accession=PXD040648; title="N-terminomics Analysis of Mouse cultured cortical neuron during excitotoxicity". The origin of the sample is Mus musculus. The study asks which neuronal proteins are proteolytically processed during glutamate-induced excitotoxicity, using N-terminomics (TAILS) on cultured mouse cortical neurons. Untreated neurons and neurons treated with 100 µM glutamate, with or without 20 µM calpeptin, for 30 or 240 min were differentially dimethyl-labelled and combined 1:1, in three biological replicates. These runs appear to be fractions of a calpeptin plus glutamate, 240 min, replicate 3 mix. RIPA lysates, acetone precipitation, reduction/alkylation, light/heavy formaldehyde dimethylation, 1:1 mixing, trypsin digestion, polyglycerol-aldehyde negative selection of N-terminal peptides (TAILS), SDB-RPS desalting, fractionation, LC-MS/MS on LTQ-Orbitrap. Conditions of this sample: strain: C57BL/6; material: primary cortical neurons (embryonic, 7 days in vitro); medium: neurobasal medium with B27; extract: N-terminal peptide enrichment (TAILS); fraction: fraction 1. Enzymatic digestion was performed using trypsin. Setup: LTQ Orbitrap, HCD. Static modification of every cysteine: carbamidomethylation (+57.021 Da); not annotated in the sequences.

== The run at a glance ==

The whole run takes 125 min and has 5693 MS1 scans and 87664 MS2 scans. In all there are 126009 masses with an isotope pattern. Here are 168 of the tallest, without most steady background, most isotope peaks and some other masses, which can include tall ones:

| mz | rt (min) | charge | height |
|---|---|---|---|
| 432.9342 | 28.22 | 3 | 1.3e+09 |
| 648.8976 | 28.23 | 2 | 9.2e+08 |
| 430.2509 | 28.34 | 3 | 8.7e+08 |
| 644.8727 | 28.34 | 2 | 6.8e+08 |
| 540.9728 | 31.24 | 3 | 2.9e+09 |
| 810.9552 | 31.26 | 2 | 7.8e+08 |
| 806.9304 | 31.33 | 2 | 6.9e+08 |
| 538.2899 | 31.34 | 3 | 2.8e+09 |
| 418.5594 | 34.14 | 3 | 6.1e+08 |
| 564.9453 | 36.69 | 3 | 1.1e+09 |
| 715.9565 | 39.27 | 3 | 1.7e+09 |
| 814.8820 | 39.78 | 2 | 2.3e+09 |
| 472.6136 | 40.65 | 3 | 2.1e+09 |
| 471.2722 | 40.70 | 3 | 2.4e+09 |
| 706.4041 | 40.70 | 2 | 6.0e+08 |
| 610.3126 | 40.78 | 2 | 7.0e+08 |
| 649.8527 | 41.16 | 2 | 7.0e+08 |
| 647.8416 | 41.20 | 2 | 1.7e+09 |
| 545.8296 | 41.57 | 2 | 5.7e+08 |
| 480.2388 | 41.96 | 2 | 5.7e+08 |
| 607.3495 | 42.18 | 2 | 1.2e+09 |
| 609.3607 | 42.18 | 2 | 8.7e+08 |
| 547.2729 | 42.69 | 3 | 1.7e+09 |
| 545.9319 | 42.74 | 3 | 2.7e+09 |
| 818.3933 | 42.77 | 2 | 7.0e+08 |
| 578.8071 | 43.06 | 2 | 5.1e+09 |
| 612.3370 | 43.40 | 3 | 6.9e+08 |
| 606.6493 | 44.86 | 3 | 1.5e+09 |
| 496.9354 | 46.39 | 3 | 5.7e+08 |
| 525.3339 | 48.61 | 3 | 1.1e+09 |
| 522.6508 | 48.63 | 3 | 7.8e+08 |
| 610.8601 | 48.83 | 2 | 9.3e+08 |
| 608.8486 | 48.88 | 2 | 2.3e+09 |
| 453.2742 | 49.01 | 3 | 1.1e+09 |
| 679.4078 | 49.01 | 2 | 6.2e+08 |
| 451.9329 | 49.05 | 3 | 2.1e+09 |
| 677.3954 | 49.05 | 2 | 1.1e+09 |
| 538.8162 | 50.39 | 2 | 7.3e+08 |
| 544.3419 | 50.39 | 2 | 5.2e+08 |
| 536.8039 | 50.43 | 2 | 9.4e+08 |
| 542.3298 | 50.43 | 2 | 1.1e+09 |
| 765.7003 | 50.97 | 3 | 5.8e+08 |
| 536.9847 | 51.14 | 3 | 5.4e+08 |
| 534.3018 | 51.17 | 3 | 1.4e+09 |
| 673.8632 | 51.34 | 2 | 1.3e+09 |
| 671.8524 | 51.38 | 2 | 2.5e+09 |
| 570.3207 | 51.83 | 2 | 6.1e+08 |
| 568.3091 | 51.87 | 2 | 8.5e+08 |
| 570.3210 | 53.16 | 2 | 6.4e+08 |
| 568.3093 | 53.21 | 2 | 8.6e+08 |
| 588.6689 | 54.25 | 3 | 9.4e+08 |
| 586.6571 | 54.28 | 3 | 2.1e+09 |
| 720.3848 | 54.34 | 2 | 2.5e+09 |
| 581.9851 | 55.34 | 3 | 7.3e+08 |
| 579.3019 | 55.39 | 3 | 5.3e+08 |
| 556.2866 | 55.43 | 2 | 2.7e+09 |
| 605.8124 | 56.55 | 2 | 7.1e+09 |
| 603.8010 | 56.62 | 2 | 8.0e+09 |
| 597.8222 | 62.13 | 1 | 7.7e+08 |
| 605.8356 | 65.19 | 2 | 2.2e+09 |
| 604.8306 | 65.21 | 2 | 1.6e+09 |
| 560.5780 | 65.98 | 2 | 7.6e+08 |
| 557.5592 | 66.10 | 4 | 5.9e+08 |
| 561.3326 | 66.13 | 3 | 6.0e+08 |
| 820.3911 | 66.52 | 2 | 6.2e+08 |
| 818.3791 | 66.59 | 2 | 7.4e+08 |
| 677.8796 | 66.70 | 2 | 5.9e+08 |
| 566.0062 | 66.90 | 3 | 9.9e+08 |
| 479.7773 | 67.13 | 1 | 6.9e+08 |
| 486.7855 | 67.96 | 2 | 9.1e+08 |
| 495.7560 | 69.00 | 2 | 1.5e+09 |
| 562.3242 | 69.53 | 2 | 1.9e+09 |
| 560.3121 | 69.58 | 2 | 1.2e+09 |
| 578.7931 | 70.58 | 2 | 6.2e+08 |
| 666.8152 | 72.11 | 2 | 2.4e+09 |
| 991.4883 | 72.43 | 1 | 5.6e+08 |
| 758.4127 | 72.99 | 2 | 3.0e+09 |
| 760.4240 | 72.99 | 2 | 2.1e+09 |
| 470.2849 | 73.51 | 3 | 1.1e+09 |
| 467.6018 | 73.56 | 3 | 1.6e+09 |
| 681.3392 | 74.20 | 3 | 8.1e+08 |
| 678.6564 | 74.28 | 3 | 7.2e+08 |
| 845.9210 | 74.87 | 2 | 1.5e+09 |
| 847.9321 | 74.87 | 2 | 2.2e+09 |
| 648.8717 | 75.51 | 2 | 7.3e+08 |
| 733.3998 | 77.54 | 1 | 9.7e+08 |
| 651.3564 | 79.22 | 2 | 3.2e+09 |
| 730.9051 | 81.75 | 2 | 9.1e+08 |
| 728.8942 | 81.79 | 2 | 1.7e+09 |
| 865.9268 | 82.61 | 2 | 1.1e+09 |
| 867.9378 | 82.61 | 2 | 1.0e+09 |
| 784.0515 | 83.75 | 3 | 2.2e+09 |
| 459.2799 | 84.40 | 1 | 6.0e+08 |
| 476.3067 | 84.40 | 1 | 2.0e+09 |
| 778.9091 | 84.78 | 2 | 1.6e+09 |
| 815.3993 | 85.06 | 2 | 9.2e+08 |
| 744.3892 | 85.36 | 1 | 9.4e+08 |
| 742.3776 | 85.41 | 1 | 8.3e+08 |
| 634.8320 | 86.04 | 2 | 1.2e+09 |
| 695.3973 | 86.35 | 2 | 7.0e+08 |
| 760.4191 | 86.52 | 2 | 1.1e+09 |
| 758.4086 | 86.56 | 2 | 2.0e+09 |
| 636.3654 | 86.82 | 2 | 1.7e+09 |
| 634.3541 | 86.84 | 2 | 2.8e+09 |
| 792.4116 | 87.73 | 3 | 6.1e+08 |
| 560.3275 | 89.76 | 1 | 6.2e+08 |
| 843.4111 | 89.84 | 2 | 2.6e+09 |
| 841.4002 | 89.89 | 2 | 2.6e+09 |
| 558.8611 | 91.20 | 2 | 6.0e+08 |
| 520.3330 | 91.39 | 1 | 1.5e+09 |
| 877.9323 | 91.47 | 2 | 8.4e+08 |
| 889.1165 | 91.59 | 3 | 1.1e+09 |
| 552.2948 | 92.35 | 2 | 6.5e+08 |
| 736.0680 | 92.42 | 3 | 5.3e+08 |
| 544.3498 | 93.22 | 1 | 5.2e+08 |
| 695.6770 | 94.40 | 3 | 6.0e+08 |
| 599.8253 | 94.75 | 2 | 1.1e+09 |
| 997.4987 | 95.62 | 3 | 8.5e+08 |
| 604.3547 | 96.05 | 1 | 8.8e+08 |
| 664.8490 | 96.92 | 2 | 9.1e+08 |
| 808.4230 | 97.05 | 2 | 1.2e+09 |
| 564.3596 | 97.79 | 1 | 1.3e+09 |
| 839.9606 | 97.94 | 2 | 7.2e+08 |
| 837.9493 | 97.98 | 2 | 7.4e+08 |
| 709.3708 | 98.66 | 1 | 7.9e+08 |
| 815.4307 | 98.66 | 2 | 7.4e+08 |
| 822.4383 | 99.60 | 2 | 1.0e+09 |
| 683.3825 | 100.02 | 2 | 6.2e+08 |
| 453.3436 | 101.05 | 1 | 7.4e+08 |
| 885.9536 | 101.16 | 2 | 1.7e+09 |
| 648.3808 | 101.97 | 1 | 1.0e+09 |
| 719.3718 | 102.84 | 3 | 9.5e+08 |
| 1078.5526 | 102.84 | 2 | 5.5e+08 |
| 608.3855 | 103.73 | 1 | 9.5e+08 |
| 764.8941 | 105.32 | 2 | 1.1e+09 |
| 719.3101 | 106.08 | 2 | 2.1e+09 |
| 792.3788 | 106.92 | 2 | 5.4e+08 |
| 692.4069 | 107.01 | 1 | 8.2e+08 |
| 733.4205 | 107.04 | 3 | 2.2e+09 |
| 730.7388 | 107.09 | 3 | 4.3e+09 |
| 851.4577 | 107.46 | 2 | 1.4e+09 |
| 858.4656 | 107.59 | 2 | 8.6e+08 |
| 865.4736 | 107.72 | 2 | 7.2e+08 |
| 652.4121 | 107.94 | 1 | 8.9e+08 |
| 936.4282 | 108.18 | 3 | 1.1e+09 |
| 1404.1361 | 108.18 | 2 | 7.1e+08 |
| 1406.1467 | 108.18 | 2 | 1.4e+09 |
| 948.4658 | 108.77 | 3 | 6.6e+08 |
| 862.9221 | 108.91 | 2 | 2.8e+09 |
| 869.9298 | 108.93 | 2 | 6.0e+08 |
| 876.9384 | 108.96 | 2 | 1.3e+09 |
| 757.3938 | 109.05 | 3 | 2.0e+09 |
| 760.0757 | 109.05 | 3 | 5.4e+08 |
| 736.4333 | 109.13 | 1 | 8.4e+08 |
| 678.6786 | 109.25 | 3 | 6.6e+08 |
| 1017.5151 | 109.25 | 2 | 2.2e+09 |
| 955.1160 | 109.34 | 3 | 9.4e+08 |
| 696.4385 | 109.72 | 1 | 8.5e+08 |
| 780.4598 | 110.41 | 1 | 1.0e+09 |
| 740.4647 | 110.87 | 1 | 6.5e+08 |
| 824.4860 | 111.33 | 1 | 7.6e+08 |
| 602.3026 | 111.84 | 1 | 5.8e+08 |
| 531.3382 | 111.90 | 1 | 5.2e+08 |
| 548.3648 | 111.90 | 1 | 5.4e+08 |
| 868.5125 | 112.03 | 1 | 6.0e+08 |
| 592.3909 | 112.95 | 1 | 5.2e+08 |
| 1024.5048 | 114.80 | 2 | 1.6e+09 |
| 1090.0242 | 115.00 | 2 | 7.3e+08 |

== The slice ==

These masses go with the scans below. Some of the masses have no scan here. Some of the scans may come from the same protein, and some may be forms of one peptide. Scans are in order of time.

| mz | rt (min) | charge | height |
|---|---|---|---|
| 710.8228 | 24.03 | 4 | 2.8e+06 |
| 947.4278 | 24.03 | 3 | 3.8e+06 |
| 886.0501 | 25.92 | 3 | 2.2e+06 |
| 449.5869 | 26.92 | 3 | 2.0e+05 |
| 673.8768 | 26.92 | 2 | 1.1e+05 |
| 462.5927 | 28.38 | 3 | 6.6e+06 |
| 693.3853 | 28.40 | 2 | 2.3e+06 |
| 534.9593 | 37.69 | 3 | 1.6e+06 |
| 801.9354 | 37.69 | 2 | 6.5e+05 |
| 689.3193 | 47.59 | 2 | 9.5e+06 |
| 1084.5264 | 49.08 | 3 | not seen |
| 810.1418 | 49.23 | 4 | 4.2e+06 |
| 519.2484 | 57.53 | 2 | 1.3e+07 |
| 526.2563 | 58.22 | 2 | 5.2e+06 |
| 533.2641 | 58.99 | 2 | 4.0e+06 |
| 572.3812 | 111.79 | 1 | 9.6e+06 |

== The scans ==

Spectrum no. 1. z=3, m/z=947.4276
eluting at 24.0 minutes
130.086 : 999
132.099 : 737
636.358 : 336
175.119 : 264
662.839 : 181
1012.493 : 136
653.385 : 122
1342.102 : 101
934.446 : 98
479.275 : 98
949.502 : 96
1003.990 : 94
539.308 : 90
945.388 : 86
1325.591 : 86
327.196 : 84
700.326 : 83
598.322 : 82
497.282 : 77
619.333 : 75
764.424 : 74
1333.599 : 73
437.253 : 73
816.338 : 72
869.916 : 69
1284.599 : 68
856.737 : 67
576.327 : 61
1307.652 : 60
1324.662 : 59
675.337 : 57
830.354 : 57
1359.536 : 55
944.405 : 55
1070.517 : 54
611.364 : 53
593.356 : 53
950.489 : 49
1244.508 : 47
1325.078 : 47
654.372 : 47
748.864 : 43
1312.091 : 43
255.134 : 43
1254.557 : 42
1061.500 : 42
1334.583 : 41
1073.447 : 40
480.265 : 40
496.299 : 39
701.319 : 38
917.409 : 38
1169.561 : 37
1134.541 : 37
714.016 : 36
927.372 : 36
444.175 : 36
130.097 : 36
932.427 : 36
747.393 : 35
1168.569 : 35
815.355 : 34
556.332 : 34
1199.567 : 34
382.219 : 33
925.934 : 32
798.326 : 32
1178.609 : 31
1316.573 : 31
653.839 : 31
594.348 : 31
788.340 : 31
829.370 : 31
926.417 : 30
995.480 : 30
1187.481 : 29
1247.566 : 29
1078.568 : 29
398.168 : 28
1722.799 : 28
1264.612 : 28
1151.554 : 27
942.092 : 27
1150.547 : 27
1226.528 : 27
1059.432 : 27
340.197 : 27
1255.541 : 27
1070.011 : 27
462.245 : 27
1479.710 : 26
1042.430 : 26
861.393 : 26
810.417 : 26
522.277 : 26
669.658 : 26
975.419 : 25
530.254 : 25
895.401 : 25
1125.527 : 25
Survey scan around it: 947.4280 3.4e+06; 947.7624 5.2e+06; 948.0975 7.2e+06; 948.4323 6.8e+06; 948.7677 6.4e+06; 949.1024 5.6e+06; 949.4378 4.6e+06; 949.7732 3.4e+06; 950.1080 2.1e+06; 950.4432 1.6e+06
What each peak is:
- y1, 175.119
- y4, 556.332
- y5, 653.385
- y5++, 327.196
- y10++, 598.322
- y11, 1324.662
- y11++, 662.839
- y13++, 748.864
- y15++, 869.916
- y16++, 934.446
- y17++, 1012.493
- y18++, 1070.011
- y19++, 1134.541
- y22++, 1284.599
- y23++, 1342.102
- b4, 444.175
- b22++, 1255.541
- b23++, 1333.599
- y4-NH3, 539.308
- y5-NH3, 636.358
- y6-NH3, 764.424
- y8-NH3, 949.502
- y10-NH3, 1178.609
- y11-NH3, 1307.652
- y11-H2O++, 653.839
- y13-NH3, 1479.710
- y15-NH3++, 861.393
- y16-NH3++, 925.934
- y17-NH3++, 1003.990
- y18-NH3++, 1061.500
- y19-H2O++, 1125.527
- y21-NH3++, 1247.566
- b23-NH3++, 1325.078
- a1, 130.086
- int PQR, 382.219
- int PPQR, 479.275
- y18++ M+1, 1070.517
- b23-NH3++ M+1, 1325.591
Best candidate: (me2)-EDGNEEDK(me2)ENQGDETQGQQPPQRR (prob. 90%)

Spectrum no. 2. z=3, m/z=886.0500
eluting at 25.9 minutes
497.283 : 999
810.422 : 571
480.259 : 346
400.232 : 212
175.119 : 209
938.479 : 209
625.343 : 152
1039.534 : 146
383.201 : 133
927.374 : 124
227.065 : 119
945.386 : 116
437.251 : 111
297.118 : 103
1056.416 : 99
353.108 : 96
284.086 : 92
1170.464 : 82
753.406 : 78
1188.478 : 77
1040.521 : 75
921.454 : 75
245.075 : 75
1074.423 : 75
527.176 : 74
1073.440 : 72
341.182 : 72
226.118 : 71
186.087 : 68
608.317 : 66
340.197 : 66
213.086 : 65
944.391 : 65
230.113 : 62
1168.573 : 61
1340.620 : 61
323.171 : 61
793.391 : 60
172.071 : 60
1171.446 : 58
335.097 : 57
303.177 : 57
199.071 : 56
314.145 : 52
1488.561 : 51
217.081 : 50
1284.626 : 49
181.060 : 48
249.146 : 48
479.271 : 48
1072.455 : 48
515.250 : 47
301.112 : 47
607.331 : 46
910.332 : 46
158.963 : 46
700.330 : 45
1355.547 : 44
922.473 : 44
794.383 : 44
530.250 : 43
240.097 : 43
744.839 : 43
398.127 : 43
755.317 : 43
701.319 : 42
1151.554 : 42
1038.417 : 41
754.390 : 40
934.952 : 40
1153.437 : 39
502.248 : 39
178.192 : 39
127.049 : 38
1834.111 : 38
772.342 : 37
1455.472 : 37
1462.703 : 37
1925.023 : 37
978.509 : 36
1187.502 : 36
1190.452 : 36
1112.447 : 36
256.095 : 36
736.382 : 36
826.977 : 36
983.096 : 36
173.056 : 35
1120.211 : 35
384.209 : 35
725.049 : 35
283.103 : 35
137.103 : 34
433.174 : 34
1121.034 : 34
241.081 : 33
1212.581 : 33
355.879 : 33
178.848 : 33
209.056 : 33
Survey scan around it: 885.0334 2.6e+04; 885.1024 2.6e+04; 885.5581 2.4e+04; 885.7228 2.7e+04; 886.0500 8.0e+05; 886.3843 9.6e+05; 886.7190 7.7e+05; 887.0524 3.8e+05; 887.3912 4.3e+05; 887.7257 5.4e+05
What each peak is:
- y1, 175.119
- y2, 303.177
- y3, 400.232
- y4, 497.283
- y4++, 249.146
- y5, 625.343
- y6, 753.406
- y7, 810.422
- y8, 938.479
- y9, 1039.534
- y10, 1168.573
- y12, 1340.620
- b2, 245.075
- b8, 945.386
- b9, 1074.423
- b10, 1188.478
- b13, 1488.561
- y3-NH3, 383.201
- y4-H2O, 479.271
- y4-NH3, 480.259
- y5-NH3, 608.317
- y6-NH3, 736.382
- y7-NH3, 793.391
- y8-NH3, 921.454
- y10-NH3, 1151.554
- b2-H2O, 227.065
- b3-H2O, 284.086
- b4-H2O, 398.127
- b5-H2O, 527.176
- b8-H2O, 927.374
- b9-H2O, 1056.416
- b10-H2O, 1170.464
- b10-NH3, 1171.446
- b12-H2O, 1355.547
- a2, 217.081
- int GN, 172.071
- int DG, 173.056
- int QG, 186.087
- int QP, 226.118
- int TQ, 230.113
- int GNE-H2O, 283.103
- int GNE, 301.112
- int QGQ, 314.145
- int QPP, 323.171
- int DK(me2)EN, 515.250
- int EEDK(me2), 530.250
Best candidate: EDGNEEDK(me2)ENQGDETQGQQPPQR (prob. 85%)

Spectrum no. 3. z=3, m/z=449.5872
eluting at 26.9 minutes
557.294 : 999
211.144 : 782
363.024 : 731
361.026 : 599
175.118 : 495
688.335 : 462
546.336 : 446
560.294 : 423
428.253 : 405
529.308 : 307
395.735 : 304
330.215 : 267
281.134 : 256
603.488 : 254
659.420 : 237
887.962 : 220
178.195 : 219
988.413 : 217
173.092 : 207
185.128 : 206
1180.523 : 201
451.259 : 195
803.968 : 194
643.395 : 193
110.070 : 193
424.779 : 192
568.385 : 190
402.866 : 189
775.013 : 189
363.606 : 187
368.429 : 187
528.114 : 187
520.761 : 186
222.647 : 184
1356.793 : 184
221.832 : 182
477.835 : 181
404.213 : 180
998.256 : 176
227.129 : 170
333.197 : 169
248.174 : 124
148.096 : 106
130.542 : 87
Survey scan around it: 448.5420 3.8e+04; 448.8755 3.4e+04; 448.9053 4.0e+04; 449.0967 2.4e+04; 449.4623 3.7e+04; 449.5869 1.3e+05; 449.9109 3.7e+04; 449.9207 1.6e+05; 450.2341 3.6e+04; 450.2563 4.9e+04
What each peak is:
- y1, 175.118
- y4, 546.336
- y5, 659.420
- y5++, 330.215
- y6++, 395.735
- y9++, 560.294
- b4, 428.253
- b5, 557.294
- b6, 688.335
- y4-NH3, 529.308
- b2-NH3, 211.144
Best candidate: AK(me2)AEEMLSK(me2)QR (prob. 90%)

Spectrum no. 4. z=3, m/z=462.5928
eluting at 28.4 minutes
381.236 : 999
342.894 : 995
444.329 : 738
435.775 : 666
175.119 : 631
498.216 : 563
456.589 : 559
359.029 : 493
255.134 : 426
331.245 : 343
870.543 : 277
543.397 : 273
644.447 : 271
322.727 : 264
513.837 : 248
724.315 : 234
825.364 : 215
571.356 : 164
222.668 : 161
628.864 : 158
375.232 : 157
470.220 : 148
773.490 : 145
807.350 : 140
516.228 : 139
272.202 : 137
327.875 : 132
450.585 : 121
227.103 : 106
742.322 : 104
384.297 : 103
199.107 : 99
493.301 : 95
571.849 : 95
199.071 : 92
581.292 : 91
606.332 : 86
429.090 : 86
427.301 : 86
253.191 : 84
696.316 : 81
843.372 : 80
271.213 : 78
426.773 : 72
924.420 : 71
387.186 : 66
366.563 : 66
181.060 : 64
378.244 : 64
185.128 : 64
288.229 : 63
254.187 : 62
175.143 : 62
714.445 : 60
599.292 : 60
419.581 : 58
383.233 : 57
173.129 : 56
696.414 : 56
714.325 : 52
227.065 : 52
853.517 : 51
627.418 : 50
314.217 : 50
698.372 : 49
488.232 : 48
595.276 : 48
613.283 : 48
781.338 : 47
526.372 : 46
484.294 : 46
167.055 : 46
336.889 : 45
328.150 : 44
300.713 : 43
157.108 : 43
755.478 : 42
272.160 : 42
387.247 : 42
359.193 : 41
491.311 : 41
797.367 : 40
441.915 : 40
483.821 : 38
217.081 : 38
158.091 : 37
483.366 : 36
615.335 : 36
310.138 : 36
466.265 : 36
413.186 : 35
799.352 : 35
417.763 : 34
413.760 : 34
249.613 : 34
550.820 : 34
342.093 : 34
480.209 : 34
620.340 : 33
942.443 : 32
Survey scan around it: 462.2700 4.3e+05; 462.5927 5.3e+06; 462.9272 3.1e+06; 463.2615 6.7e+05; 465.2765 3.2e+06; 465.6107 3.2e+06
What each peak is:
- y1, 175.119
- y2, 331.245
- y3, 444.329
- y3++, 222.668
- y4, 543.397
- y4++, 272.202
- y5, 644.447
- y5++, 322.727
- y6, 773.490
- y6++, 387.247
- y7, 870.543
- y7++, 435.775
- y8++, 513.837
- y8+++, 342.894
- y9++, 571.356
- y9+++, 381.236
- y10++, 628.864
- y10+++, 419.581
- b4, 516.228
- b5, 613.283
- b6, 742.322
- b7, 843.372
- b8, 942.443
- b10++, 606.332
- y1-H2O, 157.108
- y1-NH3, 158.091
- y2-NH3, 314.217
- y3-NH3, 427.301
- y4-NH3, 526.372
- y5-NH3, 627.418
- y6-H2O, 755.478
- y6-H2O++, 378.244
- y7-NH3, 853.517
- y7-H2O++, 426.773
- b2-H2O, 227.065
- b3-H2O, 342.093
- b4-H2O, 498.216
- b4-H2O++, 249.613
- b5-H2O, 595.276
- b6-H2O, 724.315
- b7-H2O, 825.364
- b7-H2O++, 413.186
- a2, 217.081
- a4, 488.232
- precursor-H2O+++, 456.589
- int PE-CO, 199.107
- int PE, 227.103
- int K(me2)P, 254.187
- int DK(me2), 272.160
- int PET-H2O, 310.138
- int PET, 328.150
- int DDK(me2), 387.186
Best candidate: EDDK(me2)PETVIK(me2)R (prob. 90%)

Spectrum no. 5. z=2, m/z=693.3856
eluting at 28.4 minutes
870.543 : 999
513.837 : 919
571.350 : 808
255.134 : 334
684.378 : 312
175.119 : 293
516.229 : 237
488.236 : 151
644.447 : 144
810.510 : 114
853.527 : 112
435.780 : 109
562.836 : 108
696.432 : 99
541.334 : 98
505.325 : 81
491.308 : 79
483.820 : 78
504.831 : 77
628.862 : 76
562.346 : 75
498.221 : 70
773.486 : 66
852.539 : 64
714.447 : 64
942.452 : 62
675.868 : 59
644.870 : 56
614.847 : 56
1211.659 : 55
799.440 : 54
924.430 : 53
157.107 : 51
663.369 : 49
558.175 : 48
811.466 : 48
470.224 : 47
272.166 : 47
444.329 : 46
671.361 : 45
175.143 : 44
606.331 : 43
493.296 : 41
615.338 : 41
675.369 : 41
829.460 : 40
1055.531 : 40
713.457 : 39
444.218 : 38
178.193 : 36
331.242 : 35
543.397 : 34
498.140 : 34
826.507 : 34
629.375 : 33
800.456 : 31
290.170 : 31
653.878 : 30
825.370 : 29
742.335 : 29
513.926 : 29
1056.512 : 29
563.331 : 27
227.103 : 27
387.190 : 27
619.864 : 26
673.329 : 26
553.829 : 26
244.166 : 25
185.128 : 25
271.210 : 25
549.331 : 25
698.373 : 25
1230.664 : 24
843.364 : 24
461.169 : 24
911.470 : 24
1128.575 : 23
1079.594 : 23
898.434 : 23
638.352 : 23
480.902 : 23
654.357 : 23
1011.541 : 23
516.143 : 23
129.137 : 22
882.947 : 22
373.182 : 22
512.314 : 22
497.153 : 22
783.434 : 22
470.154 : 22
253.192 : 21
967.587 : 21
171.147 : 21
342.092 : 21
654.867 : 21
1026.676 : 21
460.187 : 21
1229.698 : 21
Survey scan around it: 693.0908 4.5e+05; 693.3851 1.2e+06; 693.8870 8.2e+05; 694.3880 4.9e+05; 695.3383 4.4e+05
Same neutral mass as scan 4, at another charge and at about the same time. Recurring here: scan 4's y4, y5, y6, y7, y7++, y8++, y9++ and y10++.
What each peak is:
- y1, 175.119
- y2, 331.242
- y3, 444.329
- y4, 543.397
- y5, 644.447
- y6, 773.486
- y7, 870.543
- y7++, 435.780
- y8, 1026.676
- y8++, 513.837
- y9++, 571.350
- y10++, 628.862
- b4, 516.229
- b6, 742.335
- b7, 843.364
- b8, 942.452
- b9, 1055.531
- b10, 1211.659
- b10++, 606.331
- y1-H2O, 157.107
- y7-H2O, 852.539
- y7-NH3, 853.527
- y8-H2O++, 504.831
- y8-NH3++, 505.325
- y9-H2O++, 562.346
- y9-NH3++, 562.836
- y10-H2O++, 619.864
- b3-H2O, 342.092
- b4-H2O, 498.221
- b7-H2O, 825.370
- b8-H2O, 924.430
- a4, 488.236
- precursor-H2O++, 684.378
- int PE, 227.103
- int DDK(me2), 387.190
- int PETVIK(me2), 696.432
Best candidate: EDDK(me2)PETVIK(me2)R (prob. 90%)

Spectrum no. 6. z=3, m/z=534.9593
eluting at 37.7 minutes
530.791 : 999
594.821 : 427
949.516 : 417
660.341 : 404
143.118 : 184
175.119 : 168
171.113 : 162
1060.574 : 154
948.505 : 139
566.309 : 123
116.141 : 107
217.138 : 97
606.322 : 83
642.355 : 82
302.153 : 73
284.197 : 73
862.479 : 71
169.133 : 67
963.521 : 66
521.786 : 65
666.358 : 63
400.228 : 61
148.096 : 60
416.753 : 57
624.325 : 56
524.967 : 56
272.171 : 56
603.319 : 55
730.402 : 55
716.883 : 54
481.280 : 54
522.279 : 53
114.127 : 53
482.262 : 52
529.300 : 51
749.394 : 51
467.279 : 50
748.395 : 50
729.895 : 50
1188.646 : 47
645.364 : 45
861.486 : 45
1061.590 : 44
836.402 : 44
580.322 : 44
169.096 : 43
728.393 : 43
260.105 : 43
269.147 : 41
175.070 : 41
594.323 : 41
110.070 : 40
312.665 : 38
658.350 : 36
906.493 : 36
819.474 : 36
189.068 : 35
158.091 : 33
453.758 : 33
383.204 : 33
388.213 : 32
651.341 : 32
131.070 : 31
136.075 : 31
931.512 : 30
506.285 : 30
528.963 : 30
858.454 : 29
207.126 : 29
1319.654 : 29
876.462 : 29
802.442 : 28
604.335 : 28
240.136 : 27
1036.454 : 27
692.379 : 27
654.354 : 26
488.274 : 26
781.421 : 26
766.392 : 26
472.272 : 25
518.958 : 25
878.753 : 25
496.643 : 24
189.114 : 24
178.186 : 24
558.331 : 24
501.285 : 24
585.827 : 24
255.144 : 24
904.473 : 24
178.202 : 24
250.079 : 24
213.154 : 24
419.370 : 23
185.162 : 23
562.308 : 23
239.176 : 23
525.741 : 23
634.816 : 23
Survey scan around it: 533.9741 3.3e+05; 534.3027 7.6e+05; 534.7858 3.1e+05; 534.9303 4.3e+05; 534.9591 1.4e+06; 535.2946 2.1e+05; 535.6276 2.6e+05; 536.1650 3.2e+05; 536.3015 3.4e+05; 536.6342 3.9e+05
What each peak is:
- y1, 175.119
- y6, 606.322
- y8, 819.474
- y9, 906.493
- y9++, 453.758
- y10, 963.521
- y10++, 482.262
- y11, 1060.574
- y11++, 530.791
- y12++, 566.309
- y13++, 594.821
- y14++, 660.341
- y15++, 716.883
- b2, 171.113
- b3, 284.197
- y1-NH3, 158.091
- y8-NH3, 802.442
- y11-H2O++, 521.786
- y11-NH3++, 522.279
- y14-H2O++, 651.341
- b9-H2O, 766.392
- a2, 143.118
- int AP, 169.096
- int SS, 175.070
- int MG, 189.068
- int MGA, 260.105
- int IMG, 302.153
Best candidate: AVIMGAPGSGK(me2)GTVSSR (prob. 85%)

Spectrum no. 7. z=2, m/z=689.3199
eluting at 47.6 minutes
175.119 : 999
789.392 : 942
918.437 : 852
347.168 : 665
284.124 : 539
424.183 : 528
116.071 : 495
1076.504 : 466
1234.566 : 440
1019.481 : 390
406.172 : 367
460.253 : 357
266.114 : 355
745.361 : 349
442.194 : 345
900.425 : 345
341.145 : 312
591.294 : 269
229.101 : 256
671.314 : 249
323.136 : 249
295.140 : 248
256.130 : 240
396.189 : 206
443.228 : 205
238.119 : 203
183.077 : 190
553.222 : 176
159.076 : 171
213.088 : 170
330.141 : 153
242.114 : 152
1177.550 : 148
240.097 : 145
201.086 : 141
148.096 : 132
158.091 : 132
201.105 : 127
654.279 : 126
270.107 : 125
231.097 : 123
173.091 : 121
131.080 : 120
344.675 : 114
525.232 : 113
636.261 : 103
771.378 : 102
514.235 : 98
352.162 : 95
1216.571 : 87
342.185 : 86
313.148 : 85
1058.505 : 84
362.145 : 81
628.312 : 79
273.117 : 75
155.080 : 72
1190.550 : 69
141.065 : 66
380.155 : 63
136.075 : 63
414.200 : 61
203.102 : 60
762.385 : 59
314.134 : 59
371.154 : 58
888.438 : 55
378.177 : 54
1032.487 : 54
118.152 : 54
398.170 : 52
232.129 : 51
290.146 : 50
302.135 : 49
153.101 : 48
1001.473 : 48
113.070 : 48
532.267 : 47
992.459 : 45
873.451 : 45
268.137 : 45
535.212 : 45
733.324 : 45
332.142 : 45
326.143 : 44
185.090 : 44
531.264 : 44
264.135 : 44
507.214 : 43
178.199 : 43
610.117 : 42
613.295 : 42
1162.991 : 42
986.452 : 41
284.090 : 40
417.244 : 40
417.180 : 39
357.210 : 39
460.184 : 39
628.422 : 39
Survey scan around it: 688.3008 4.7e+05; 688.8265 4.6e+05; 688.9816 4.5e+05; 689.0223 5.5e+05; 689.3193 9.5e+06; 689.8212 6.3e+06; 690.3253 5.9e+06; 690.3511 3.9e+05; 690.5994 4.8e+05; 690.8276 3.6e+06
What each peak is:
- y1, 175.119
- y2, 290.146
- y3, 347.168
- y4, 460.253
- y5, 591.294
- y6++, 344.675
- y7, 789.392
- y8, 918.437
- y9, 1019.481
- y10, 1076.504
- y11, 1177.550
- y12, 1234.566
- b2, 201.086
- b3, 302.135
- y1-NH3, 158.091
- y2-NH3, 273.117
- y3-NH3, 330.141
- y4-NH3, 443.228
- y6-NH3, 671.314
- y7-H2O, 771.378
- y8-H2O, 900.425
- y9-H2O, 1001.473
- y10-H2O, 1058.505
- y12-H2O, 1216.571
- b2-H2O, 183.077
- b3-H2O, 284.124
- b4-H2O, 341.145
- b5-H2O, 442.194
- a1, 116.071
- a2, 173.091
- int GT-CO, 131.080
- int GT-H2O, 141.065
- int GT, 159.076
- int PM-CO, 201.105
- int TE-CO, 203.102
- int TE-H2O, 213.088
- int PM, 229.101
- int TE, 231.097
- int TET-H2O, 314.134
- int TET, 332.142
- int PMI, 342.185
- int MIGD, 417.180
- int PMIGD, 514.235
Best candidate: E(me)GTGTETPMIGDR (prob. 90%)

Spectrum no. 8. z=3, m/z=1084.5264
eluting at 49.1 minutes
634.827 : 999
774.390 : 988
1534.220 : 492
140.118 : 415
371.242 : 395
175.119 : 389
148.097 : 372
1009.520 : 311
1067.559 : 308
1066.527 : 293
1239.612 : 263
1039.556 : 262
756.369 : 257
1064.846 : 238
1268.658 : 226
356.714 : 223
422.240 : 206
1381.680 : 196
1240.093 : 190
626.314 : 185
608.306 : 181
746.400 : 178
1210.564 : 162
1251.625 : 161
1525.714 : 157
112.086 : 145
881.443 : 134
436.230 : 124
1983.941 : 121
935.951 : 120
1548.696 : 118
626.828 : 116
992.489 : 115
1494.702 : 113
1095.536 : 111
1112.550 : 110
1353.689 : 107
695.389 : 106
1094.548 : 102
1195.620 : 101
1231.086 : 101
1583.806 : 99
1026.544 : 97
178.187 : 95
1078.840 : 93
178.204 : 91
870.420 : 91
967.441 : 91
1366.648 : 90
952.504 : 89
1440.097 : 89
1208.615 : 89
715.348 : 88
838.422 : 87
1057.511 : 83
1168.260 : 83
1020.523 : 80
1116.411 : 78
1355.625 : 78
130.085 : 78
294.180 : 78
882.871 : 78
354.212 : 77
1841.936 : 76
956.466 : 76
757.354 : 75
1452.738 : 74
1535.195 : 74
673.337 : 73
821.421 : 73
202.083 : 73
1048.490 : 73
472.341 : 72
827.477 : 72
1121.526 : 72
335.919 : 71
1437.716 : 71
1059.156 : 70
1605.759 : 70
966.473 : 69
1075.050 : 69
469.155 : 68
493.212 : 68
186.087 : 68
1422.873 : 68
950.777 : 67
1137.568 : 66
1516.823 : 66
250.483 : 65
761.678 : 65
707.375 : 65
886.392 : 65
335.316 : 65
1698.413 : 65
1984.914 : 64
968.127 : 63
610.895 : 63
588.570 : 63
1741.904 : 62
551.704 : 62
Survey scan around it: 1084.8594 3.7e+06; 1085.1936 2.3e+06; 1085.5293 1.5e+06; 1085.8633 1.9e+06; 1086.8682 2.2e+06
What each peak is:
- y1, 175.119
- y3, 371.242
- y6++, 356.714
- y10, 1026.544
- y12, 1268.658
- y12++, 634.827
- y15++, 756.369
- y18++, 935.951
- y24++, 1239.612
- y29++, 1534.220
- b6, 774.390
- b7++, 436.230
- b9, 1067.559
- b10, 1195.620
- b11++, 626.828
- b12, 1381.680
- b18, 1983.941
- y3-NH3, 354.212
- y6-NH3, 695.389
- y9-NH3, 952.504
- y10-NH3, 1009.520
- y11-NH3, 1137.568
- y12-NH3, 1251.625
- y12-NH3++, 626.314
- y13-NH3, 1366.648
- y15-NH3, 1494.702
- y24-NH3++, 1231.086
- y29-NH3++, 1525.714
- b6-NH3, 757.354
- a6, 746.400
- a12, 1353.689
- precursor-NH3+++, 1078.840
- int QG, 186.087
- int SN, 202.083
- int PPV, 294.180
- int PPVQ, 422.240
- int PPVQGE, 608.306
- R-NH3 immonium, 112.086
Best candidate: R(me2)PQYSNPPVQGEVMEGADNQGAGEQGRPVR (prob. 40%)

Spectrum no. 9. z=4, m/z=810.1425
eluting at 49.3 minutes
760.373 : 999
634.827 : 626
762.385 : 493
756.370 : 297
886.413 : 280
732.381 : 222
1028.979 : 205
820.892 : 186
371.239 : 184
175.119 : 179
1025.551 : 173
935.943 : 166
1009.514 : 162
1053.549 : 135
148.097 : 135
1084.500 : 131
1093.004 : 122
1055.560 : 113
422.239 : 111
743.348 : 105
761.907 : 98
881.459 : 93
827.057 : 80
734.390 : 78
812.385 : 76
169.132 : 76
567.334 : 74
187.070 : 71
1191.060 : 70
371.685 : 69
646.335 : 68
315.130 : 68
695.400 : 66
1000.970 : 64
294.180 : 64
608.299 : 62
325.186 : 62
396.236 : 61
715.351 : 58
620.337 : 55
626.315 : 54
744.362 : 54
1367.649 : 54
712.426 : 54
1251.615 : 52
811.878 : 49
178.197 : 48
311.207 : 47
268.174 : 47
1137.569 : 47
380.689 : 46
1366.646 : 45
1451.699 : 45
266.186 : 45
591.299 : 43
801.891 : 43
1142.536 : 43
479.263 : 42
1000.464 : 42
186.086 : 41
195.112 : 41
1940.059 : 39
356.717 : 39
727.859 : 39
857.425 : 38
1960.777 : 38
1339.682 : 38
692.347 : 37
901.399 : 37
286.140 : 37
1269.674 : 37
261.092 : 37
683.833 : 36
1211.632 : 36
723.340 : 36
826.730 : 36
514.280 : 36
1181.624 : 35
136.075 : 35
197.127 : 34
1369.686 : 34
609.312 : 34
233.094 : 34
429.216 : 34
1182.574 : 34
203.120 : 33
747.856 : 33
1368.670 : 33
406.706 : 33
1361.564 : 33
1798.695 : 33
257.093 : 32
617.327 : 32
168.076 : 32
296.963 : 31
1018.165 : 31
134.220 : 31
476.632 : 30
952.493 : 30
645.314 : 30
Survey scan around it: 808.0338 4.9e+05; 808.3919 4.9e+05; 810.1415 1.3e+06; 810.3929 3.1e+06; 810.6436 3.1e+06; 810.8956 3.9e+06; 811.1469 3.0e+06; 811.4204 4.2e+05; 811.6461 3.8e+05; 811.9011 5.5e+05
What each peak is:
- y1, 175.119
- y3, 371.239
- y6, 712.426
- y6++, 356.717
- y12++, 634.827
- y13++, 692.347
- y14++, 727.859
- y15++, 756.370
- y16++, 820.892
- y17++, 886.413
- y18++, 935.943
- y19++, 1000.464
- y20++, 1028.979
- y21++, 1093.004
- y22++, 1142.536
- y23++, 1191.060
- y24+++, 826.730
- b2, 268.174
- b3, 396.236
- b5, 646.335
- b6, 760.373
- b6++, 380.689
- b7, 857.425
- b7++, 429.216
- b9, 1053.549
- b10, 1181.624
- b10++, 591.299
- b12, 1367.649
- y5-NH3, 567.334
- y6-NH3, 695.400
- y8-NH3, 881.459
- y9-NH3, 952.493
- y10-NH3, 1009.514
- y11-NH3, 1137.569
- y12-NH3, 1251.615
- y12-NH3++, 626.315
- y13-NH3, 1366.646
- y13-NH3++, 683.833
- y15-NH3++, 747.856
- y16-H2O++, 811.878
- y16-NH3++, 812.385
- y21-NH3++, 1084.500
- b6-NH3, 743.348
- b6-H2O++, 371.685
- a6, 732.381
- a9, 1025.551
- a12, 1339.682
- int PV-CO, 169.132
- int QG, 186.086
- int GE, 187.070
- int PP, 195.112
- int PV, 197.127
- int ME-CO, 233.094
- int ME, 261.092
- int GEV, 286.140
- int PPV, 294.180
- int QGE, 315.130
- int PVQ, 325.186
- int PPVQ, 422.239
- int PPVQG, 479.263
- Y immonium, 136.075
- y19++ M+1, 1000.970
Best candidate: R(me)PQYSNPPVQGEVMEGADNQGAGEQGRPVR (prob. 85%)

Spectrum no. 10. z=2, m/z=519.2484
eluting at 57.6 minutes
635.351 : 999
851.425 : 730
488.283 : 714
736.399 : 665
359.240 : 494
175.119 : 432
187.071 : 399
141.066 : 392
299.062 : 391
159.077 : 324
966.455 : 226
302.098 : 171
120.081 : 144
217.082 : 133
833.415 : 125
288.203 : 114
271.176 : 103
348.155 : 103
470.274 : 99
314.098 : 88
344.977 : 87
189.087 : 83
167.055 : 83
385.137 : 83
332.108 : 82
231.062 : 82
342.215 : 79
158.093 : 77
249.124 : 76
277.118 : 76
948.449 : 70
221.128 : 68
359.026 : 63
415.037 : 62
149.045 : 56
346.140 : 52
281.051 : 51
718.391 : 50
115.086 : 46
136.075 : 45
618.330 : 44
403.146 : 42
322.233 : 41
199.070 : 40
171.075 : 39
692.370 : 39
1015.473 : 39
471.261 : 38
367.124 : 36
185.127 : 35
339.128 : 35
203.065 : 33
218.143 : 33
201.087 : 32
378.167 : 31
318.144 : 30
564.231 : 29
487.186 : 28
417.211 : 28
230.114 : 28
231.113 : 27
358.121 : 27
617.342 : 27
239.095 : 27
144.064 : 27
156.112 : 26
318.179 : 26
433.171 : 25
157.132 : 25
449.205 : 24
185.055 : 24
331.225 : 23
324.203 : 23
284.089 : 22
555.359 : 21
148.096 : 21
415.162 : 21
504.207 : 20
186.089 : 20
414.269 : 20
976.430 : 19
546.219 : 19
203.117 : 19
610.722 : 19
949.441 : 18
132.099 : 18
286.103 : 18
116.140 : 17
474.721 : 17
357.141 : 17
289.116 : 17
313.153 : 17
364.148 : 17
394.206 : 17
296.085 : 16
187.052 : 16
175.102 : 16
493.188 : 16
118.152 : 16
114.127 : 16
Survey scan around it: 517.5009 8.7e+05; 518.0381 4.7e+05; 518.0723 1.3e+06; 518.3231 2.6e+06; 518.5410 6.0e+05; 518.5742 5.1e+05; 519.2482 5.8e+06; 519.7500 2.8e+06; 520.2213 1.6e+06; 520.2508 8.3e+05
What each peak is:
- y1, 175.119
- y2, 288.203
- y3, 359.240
- y4, 488.283
- y5, 635.351
- y5++, 318.179
- y6, 736.399
- y7, 851.425
- y8, 966.455
- b2, 187.071
- b3, 302.098
- b4, 403.146
- y1-NH3, 158.093
- y2-NH3, 271.176
- y3-NH3, 342.215
- y4-H2O, 470.274
- y4-NH3, 471.261
- y5-H2O, 617.342
- y5-NH3, 618.330
- y6-H2O, 718.391
- y7-H2O, 833.415
- y7-H2O++, 417.211
- y8-H2O, 948.449
- y8-H2O++, 474.721
- b3-H2O, 284.089
- b4-H2O, 385.137
- a2, 159.077
- int AL-CO, 157.132
- int AL, 185.127
- int DT-CO, 189.087
- int DT-H2O, 199.070
- int EA, 201.087
- int DD-CO, 203.065
- int DT, 217.082
- int TF-CO, 221.128
- int DD, 231.062
- int TF-H2O, 231.113
- int TF, 249.124
- int FE, 277.118
- int DDT-H2O, 314.098
- int DDT, 332.108
- int DTF-H2O, 346.140
- int FEA, 348.155
- int DTF, 364.148
- int TFE, 378.167
- int TFEA, 449.205
- F immonium, 120.081
Best candidate: ADDTFEALR (prob. 99%)

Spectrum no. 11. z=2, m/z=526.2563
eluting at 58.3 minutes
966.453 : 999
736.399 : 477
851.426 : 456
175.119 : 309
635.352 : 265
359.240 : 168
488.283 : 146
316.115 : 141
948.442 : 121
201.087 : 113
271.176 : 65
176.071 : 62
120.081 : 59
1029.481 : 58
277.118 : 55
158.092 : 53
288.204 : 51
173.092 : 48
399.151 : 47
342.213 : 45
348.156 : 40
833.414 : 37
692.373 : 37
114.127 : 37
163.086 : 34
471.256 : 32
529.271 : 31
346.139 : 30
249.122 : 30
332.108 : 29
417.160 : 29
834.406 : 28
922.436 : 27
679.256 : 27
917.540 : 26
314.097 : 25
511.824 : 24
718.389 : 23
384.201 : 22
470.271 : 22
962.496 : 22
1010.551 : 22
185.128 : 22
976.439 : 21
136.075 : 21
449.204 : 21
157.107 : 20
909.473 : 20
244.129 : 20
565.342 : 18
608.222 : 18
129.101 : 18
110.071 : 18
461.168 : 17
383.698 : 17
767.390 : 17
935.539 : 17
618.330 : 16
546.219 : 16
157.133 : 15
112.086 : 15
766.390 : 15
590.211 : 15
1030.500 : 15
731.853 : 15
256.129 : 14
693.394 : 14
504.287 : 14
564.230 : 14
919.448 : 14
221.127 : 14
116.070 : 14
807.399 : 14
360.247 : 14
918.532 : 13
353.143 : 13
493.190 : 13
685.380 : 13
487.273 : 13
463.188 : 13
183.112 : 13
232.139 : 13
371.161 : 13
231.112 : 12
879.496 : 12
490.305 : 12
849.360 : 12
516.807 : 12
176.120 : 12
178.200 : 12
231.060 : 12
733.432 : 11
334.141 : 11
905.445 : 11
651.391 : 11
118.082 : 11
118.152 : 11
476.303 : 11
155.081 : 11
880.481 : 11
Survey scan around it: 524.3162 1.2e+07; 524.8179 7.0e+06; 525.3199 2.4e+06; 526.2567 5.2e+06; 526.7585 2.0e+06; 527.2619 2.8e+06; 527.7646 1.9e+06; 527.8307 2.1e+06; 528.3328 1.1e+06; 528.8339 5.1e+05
What each peak is: nothing assigned
Best candidate: no reliable match

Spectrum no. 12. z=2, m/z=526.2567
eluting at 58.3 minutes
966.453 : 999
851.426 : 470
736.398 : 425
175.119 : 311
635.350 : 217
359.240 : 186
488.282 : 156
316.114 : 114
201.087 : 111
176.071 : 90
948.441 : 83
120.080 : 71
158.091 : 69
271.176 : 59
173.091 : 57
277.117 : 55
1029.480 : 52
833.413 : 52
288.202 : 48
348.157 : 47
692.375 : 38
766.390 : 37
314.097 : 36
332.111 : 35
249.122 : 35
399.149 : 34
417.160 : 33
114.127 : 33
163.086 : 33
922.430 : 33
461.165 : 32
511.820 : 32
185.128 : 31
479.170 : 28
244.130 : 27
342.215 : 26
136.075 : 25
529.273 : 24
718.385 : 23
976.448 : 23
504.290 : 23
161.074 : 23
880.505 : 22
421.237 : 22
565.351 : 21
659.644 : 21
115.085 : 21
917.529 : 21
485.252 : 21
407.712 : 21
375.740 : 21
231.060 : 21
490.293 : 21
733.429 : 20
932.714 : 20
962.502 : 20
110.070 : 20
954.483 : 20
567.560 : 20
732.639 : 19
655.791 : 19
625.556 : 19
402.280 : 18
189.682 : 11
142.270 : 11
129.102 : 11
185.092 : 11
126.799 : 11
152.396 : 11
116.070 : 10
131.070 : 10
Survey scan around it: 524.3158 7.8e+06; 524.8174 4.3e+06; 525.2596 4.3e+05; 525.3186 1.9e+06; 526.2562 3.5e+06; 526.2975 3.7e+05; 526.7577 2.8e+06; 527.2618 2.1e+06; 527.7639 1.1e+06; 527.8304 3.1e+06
What each peak is: nothing assigned
Best candidate: unassigned

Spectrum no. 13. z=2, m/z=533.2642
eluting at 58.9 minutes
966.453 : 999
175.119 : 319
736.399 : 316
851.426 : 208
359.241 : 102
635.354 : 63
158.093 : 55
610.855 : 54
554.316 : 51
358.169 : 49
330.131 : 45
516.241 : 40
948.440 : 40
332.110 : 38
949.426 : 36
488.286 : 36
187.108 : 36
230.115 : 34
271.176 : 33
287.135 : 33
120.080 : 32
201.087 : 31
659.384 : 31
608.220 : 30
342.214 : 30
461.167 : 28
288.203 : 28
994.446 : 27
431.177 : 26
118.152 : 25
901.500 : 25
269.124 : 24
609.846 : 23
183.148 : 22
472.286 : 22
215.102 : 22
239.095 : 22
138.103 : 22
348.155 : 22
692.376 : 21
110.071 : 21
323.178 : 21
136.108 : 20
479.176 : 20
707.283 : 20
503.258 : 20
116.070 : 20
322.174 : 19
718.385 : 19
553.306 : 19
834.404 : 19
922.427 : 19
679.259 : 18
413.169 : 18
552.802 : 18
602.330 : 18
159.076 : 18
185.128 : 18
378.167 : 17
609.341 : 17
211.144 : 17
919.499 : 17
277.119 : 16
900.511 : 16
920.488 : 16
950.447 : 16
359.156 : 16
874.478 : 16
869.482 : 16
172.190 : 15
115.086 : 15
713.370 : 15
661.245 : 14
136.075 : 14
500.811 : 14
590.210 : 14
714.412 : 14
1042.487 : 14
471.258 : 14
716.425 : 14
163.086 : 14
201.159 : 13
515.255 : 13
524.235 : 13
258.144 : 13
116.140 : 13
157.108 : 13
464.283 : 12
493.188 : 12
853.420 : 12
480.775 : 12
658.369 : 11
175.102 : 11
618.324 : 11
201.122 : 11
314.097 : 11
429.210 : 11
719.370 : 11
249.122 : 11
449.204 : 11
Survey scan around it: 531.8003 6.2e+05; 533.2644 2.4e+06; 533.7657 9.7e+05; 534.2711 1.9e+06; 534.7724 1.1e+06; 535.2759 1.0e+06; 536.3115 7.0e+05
Against scan 10, this peptide measures about 28.03 Da heavier. Recurring here: that scan's y1, y2, y3, y4, y5, y6, y7 and y8. Moved by the same mass: scan 10's b2 to 215.102, b3 to 330.131, b4 to 431.177.
What each peak is:
- y1, 175.119
- y2, 288.203
- y3, 359.241
- y4, 488.286
- y5, 635.354
- y6, 736.399
- y7, 851.426
- y8, 966.453
- b2, 215.102
- b3, 330.131
- b4, 431.177
- b6, 707.283
- y1-H2O, 157.108
- y1-NH3, 158.093
- y2-NH3, 271.176
- y3-NH3, 342.214
- y4-NH3, 471.258
- y5-NH3, 618.324
- y6-H2O, 718.385
- y6-NH3, 719.370
- y7-NH3, 834.404
- y8-H2O, 948.440
- y8-NH3, 949.426
- b4-H2O, 413.169
- a2, 187.108
- int AL, 185.128
- int EA, 201.087
- int TF, 249.122
- int FE, 277.119
- int DDT-H2O, 314.097
- int DDT, 332.110
- int FEA, 348.155
- int TFE, 378.167
- int TFEA, 449.204
- int DDTF, 479.176
- F immonium, 120.080
Best candidate: (me2)-ADDTFEALR (prob. 90%)

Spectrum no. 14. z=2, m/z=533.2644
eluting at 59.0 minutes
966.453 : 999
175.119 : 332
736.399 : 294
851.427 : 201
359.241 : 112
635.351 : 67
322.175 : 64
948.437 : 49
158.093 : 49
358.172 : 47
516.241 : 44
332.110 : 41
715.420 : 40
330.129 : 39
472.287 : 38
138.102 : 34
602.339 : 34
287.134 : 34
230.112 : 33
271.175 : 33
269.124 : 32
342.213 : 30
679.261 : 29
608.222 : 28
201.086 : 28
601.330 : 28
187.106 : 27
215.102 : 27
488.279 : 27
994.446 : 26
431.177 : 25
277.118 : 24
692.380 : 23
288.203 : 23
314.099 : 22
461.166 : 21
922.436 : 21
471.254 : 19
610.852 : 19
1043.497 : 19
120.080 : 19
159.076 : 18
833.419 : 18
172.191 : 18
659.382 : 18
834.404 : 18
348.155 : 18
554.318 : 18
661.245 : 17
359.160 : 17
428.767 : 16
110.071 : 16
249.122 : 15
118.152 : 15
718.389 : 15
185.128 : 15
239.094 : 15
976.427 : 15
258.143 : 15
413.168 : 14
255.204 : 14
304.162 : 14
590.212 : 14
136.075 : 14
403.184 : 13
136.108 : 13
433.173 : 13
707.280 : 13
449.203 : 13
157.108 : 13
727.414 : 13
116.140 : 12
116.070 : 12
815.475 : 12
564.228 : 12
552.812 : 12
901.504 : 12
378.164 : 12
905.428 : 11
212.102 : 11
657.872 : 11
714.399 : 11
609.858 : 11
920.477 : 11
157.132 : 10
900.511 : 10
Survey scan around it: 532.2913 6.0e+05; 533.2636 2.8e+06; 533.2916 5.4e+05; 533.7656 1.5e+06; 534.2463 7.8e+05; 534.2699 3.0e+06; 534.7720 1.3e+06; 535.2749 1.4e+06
Same precursor as scan 13 and at about the same time. The peaks in common include scan 13's y1, y2, y3, y4, y5, y6, y7 and y8.
What each peak is:
- y1, 175.119
- y2, 288.203
- y3, 359.241
- y4, 488.279
- y5, 635.351
- y6, 736.399
- y7, 851.427
- y8, 966.453
- b2, 215.102
- b3, 330.129
- b4, 431.177
- y1-H2O, 157.108
- y1-NH3, 158.093
- y2-NH3, 271.175
- y3-NH3, 342.213
- y4-NH3, 471.254
- y6-H2O, 718.389
- y7-H2O, 833.419
- y7-NH3, 834.404
- y8-H2O, 948.437
- b4-H2O, 413.168
- a2, 187.106
- a4, 403.184
- int AL-CO, 157.132
- int AL, 185.128
- int EA, 201.086
- int TF, 249.122
- int FE, 277.118
- int DDT-H2O, 314.099
- int DDT, 332.110
- int FEA, 348.155
- int TFE, 378.164
- int TFEA, 449.203
- F immonium, 120.080
Best candidate: (me2)-ADDTFEALR (prob. 90%)

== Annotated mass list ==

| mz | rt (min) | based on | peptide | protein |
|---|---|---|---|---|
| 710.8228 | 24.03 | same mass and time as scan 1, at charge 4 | (me2)-EDGNEEDK(me2)ENQGDETQGQQPPQRR | Ybx1 |
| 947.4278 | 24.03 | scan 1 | (me2)-EDGNEEDK(me2)ENQGDETQGQQPPQRR | Ybx1 |
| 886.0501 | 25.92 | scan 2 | EDGNEEDK(me2)ENQGDETQGQQPPQR | Ybx1 |
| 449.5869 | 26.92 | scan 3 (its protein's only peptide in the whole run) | AK(me2)AEEMLSK(me2)QR | Grb2 (rests on one peptide) |
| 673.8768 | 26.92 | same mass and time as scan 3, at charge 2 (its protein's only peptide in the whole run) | AK(me2)AEEMLSK(me2)QR | Grb2 (rests on one peptide) |
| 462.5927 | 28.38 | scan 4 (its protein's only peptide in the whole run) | EDDK(me2)PETVIK(me2)R | Ak3 (rests on one peptide) |
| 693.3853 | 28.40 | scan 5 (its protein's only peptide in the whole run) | EDDK(me2)PETVIK(me2)R | Ak3 (rests on one peptide) |
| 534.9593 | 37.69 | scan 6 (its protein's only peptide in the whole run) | AVIMGAPGSGK(me2)GTVSSR | Ak3 (rests on one peptide) |
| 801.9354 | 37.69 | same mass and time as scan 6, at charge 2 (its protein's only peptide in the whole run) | AVIMGAPGSGK(me2)GTVSSR | Ak3 (rests on one peptide) |
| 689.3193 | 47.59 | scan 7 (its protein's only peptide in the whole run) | E(me)GTGTETPMIGDR | Fkbp4 (rests on one peptide) |
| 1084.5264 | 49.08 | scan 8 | R(me2)PQYSNPPVQGEVMEGADNQGAGEQGRPVR (only a guess) | Ybx1, if the peptide is right |
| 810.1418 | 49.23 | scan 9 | R(me)PQYSNPPVQGEVMEGADNQGAGEQGRPVR | Ybx1 |
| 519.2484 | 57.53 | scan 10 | ADDTFEALR | Elob |
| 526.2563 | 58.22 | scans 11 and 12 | not assigned | - |
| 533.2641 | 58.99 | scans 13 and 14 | (me2)-ADDTFEALR | Elob |
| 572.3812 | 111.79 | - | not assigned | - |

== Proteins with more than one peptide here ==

- Scans 1, 2 and 9: 3 peptides of Y-box-binding protein 1 (Ybx1, P62960). These scans cover residues 203-232 and 255-278 of its 322 residues. Scan 8 may belong here too.
- Scans 4, 5 and 6: 2 peptides of GTP:AMP phosphotransferase AK3, mitochondrial (Ak3, Q9WTP7). These scans cover residues 10-26 and 162-172 of its 227 residues.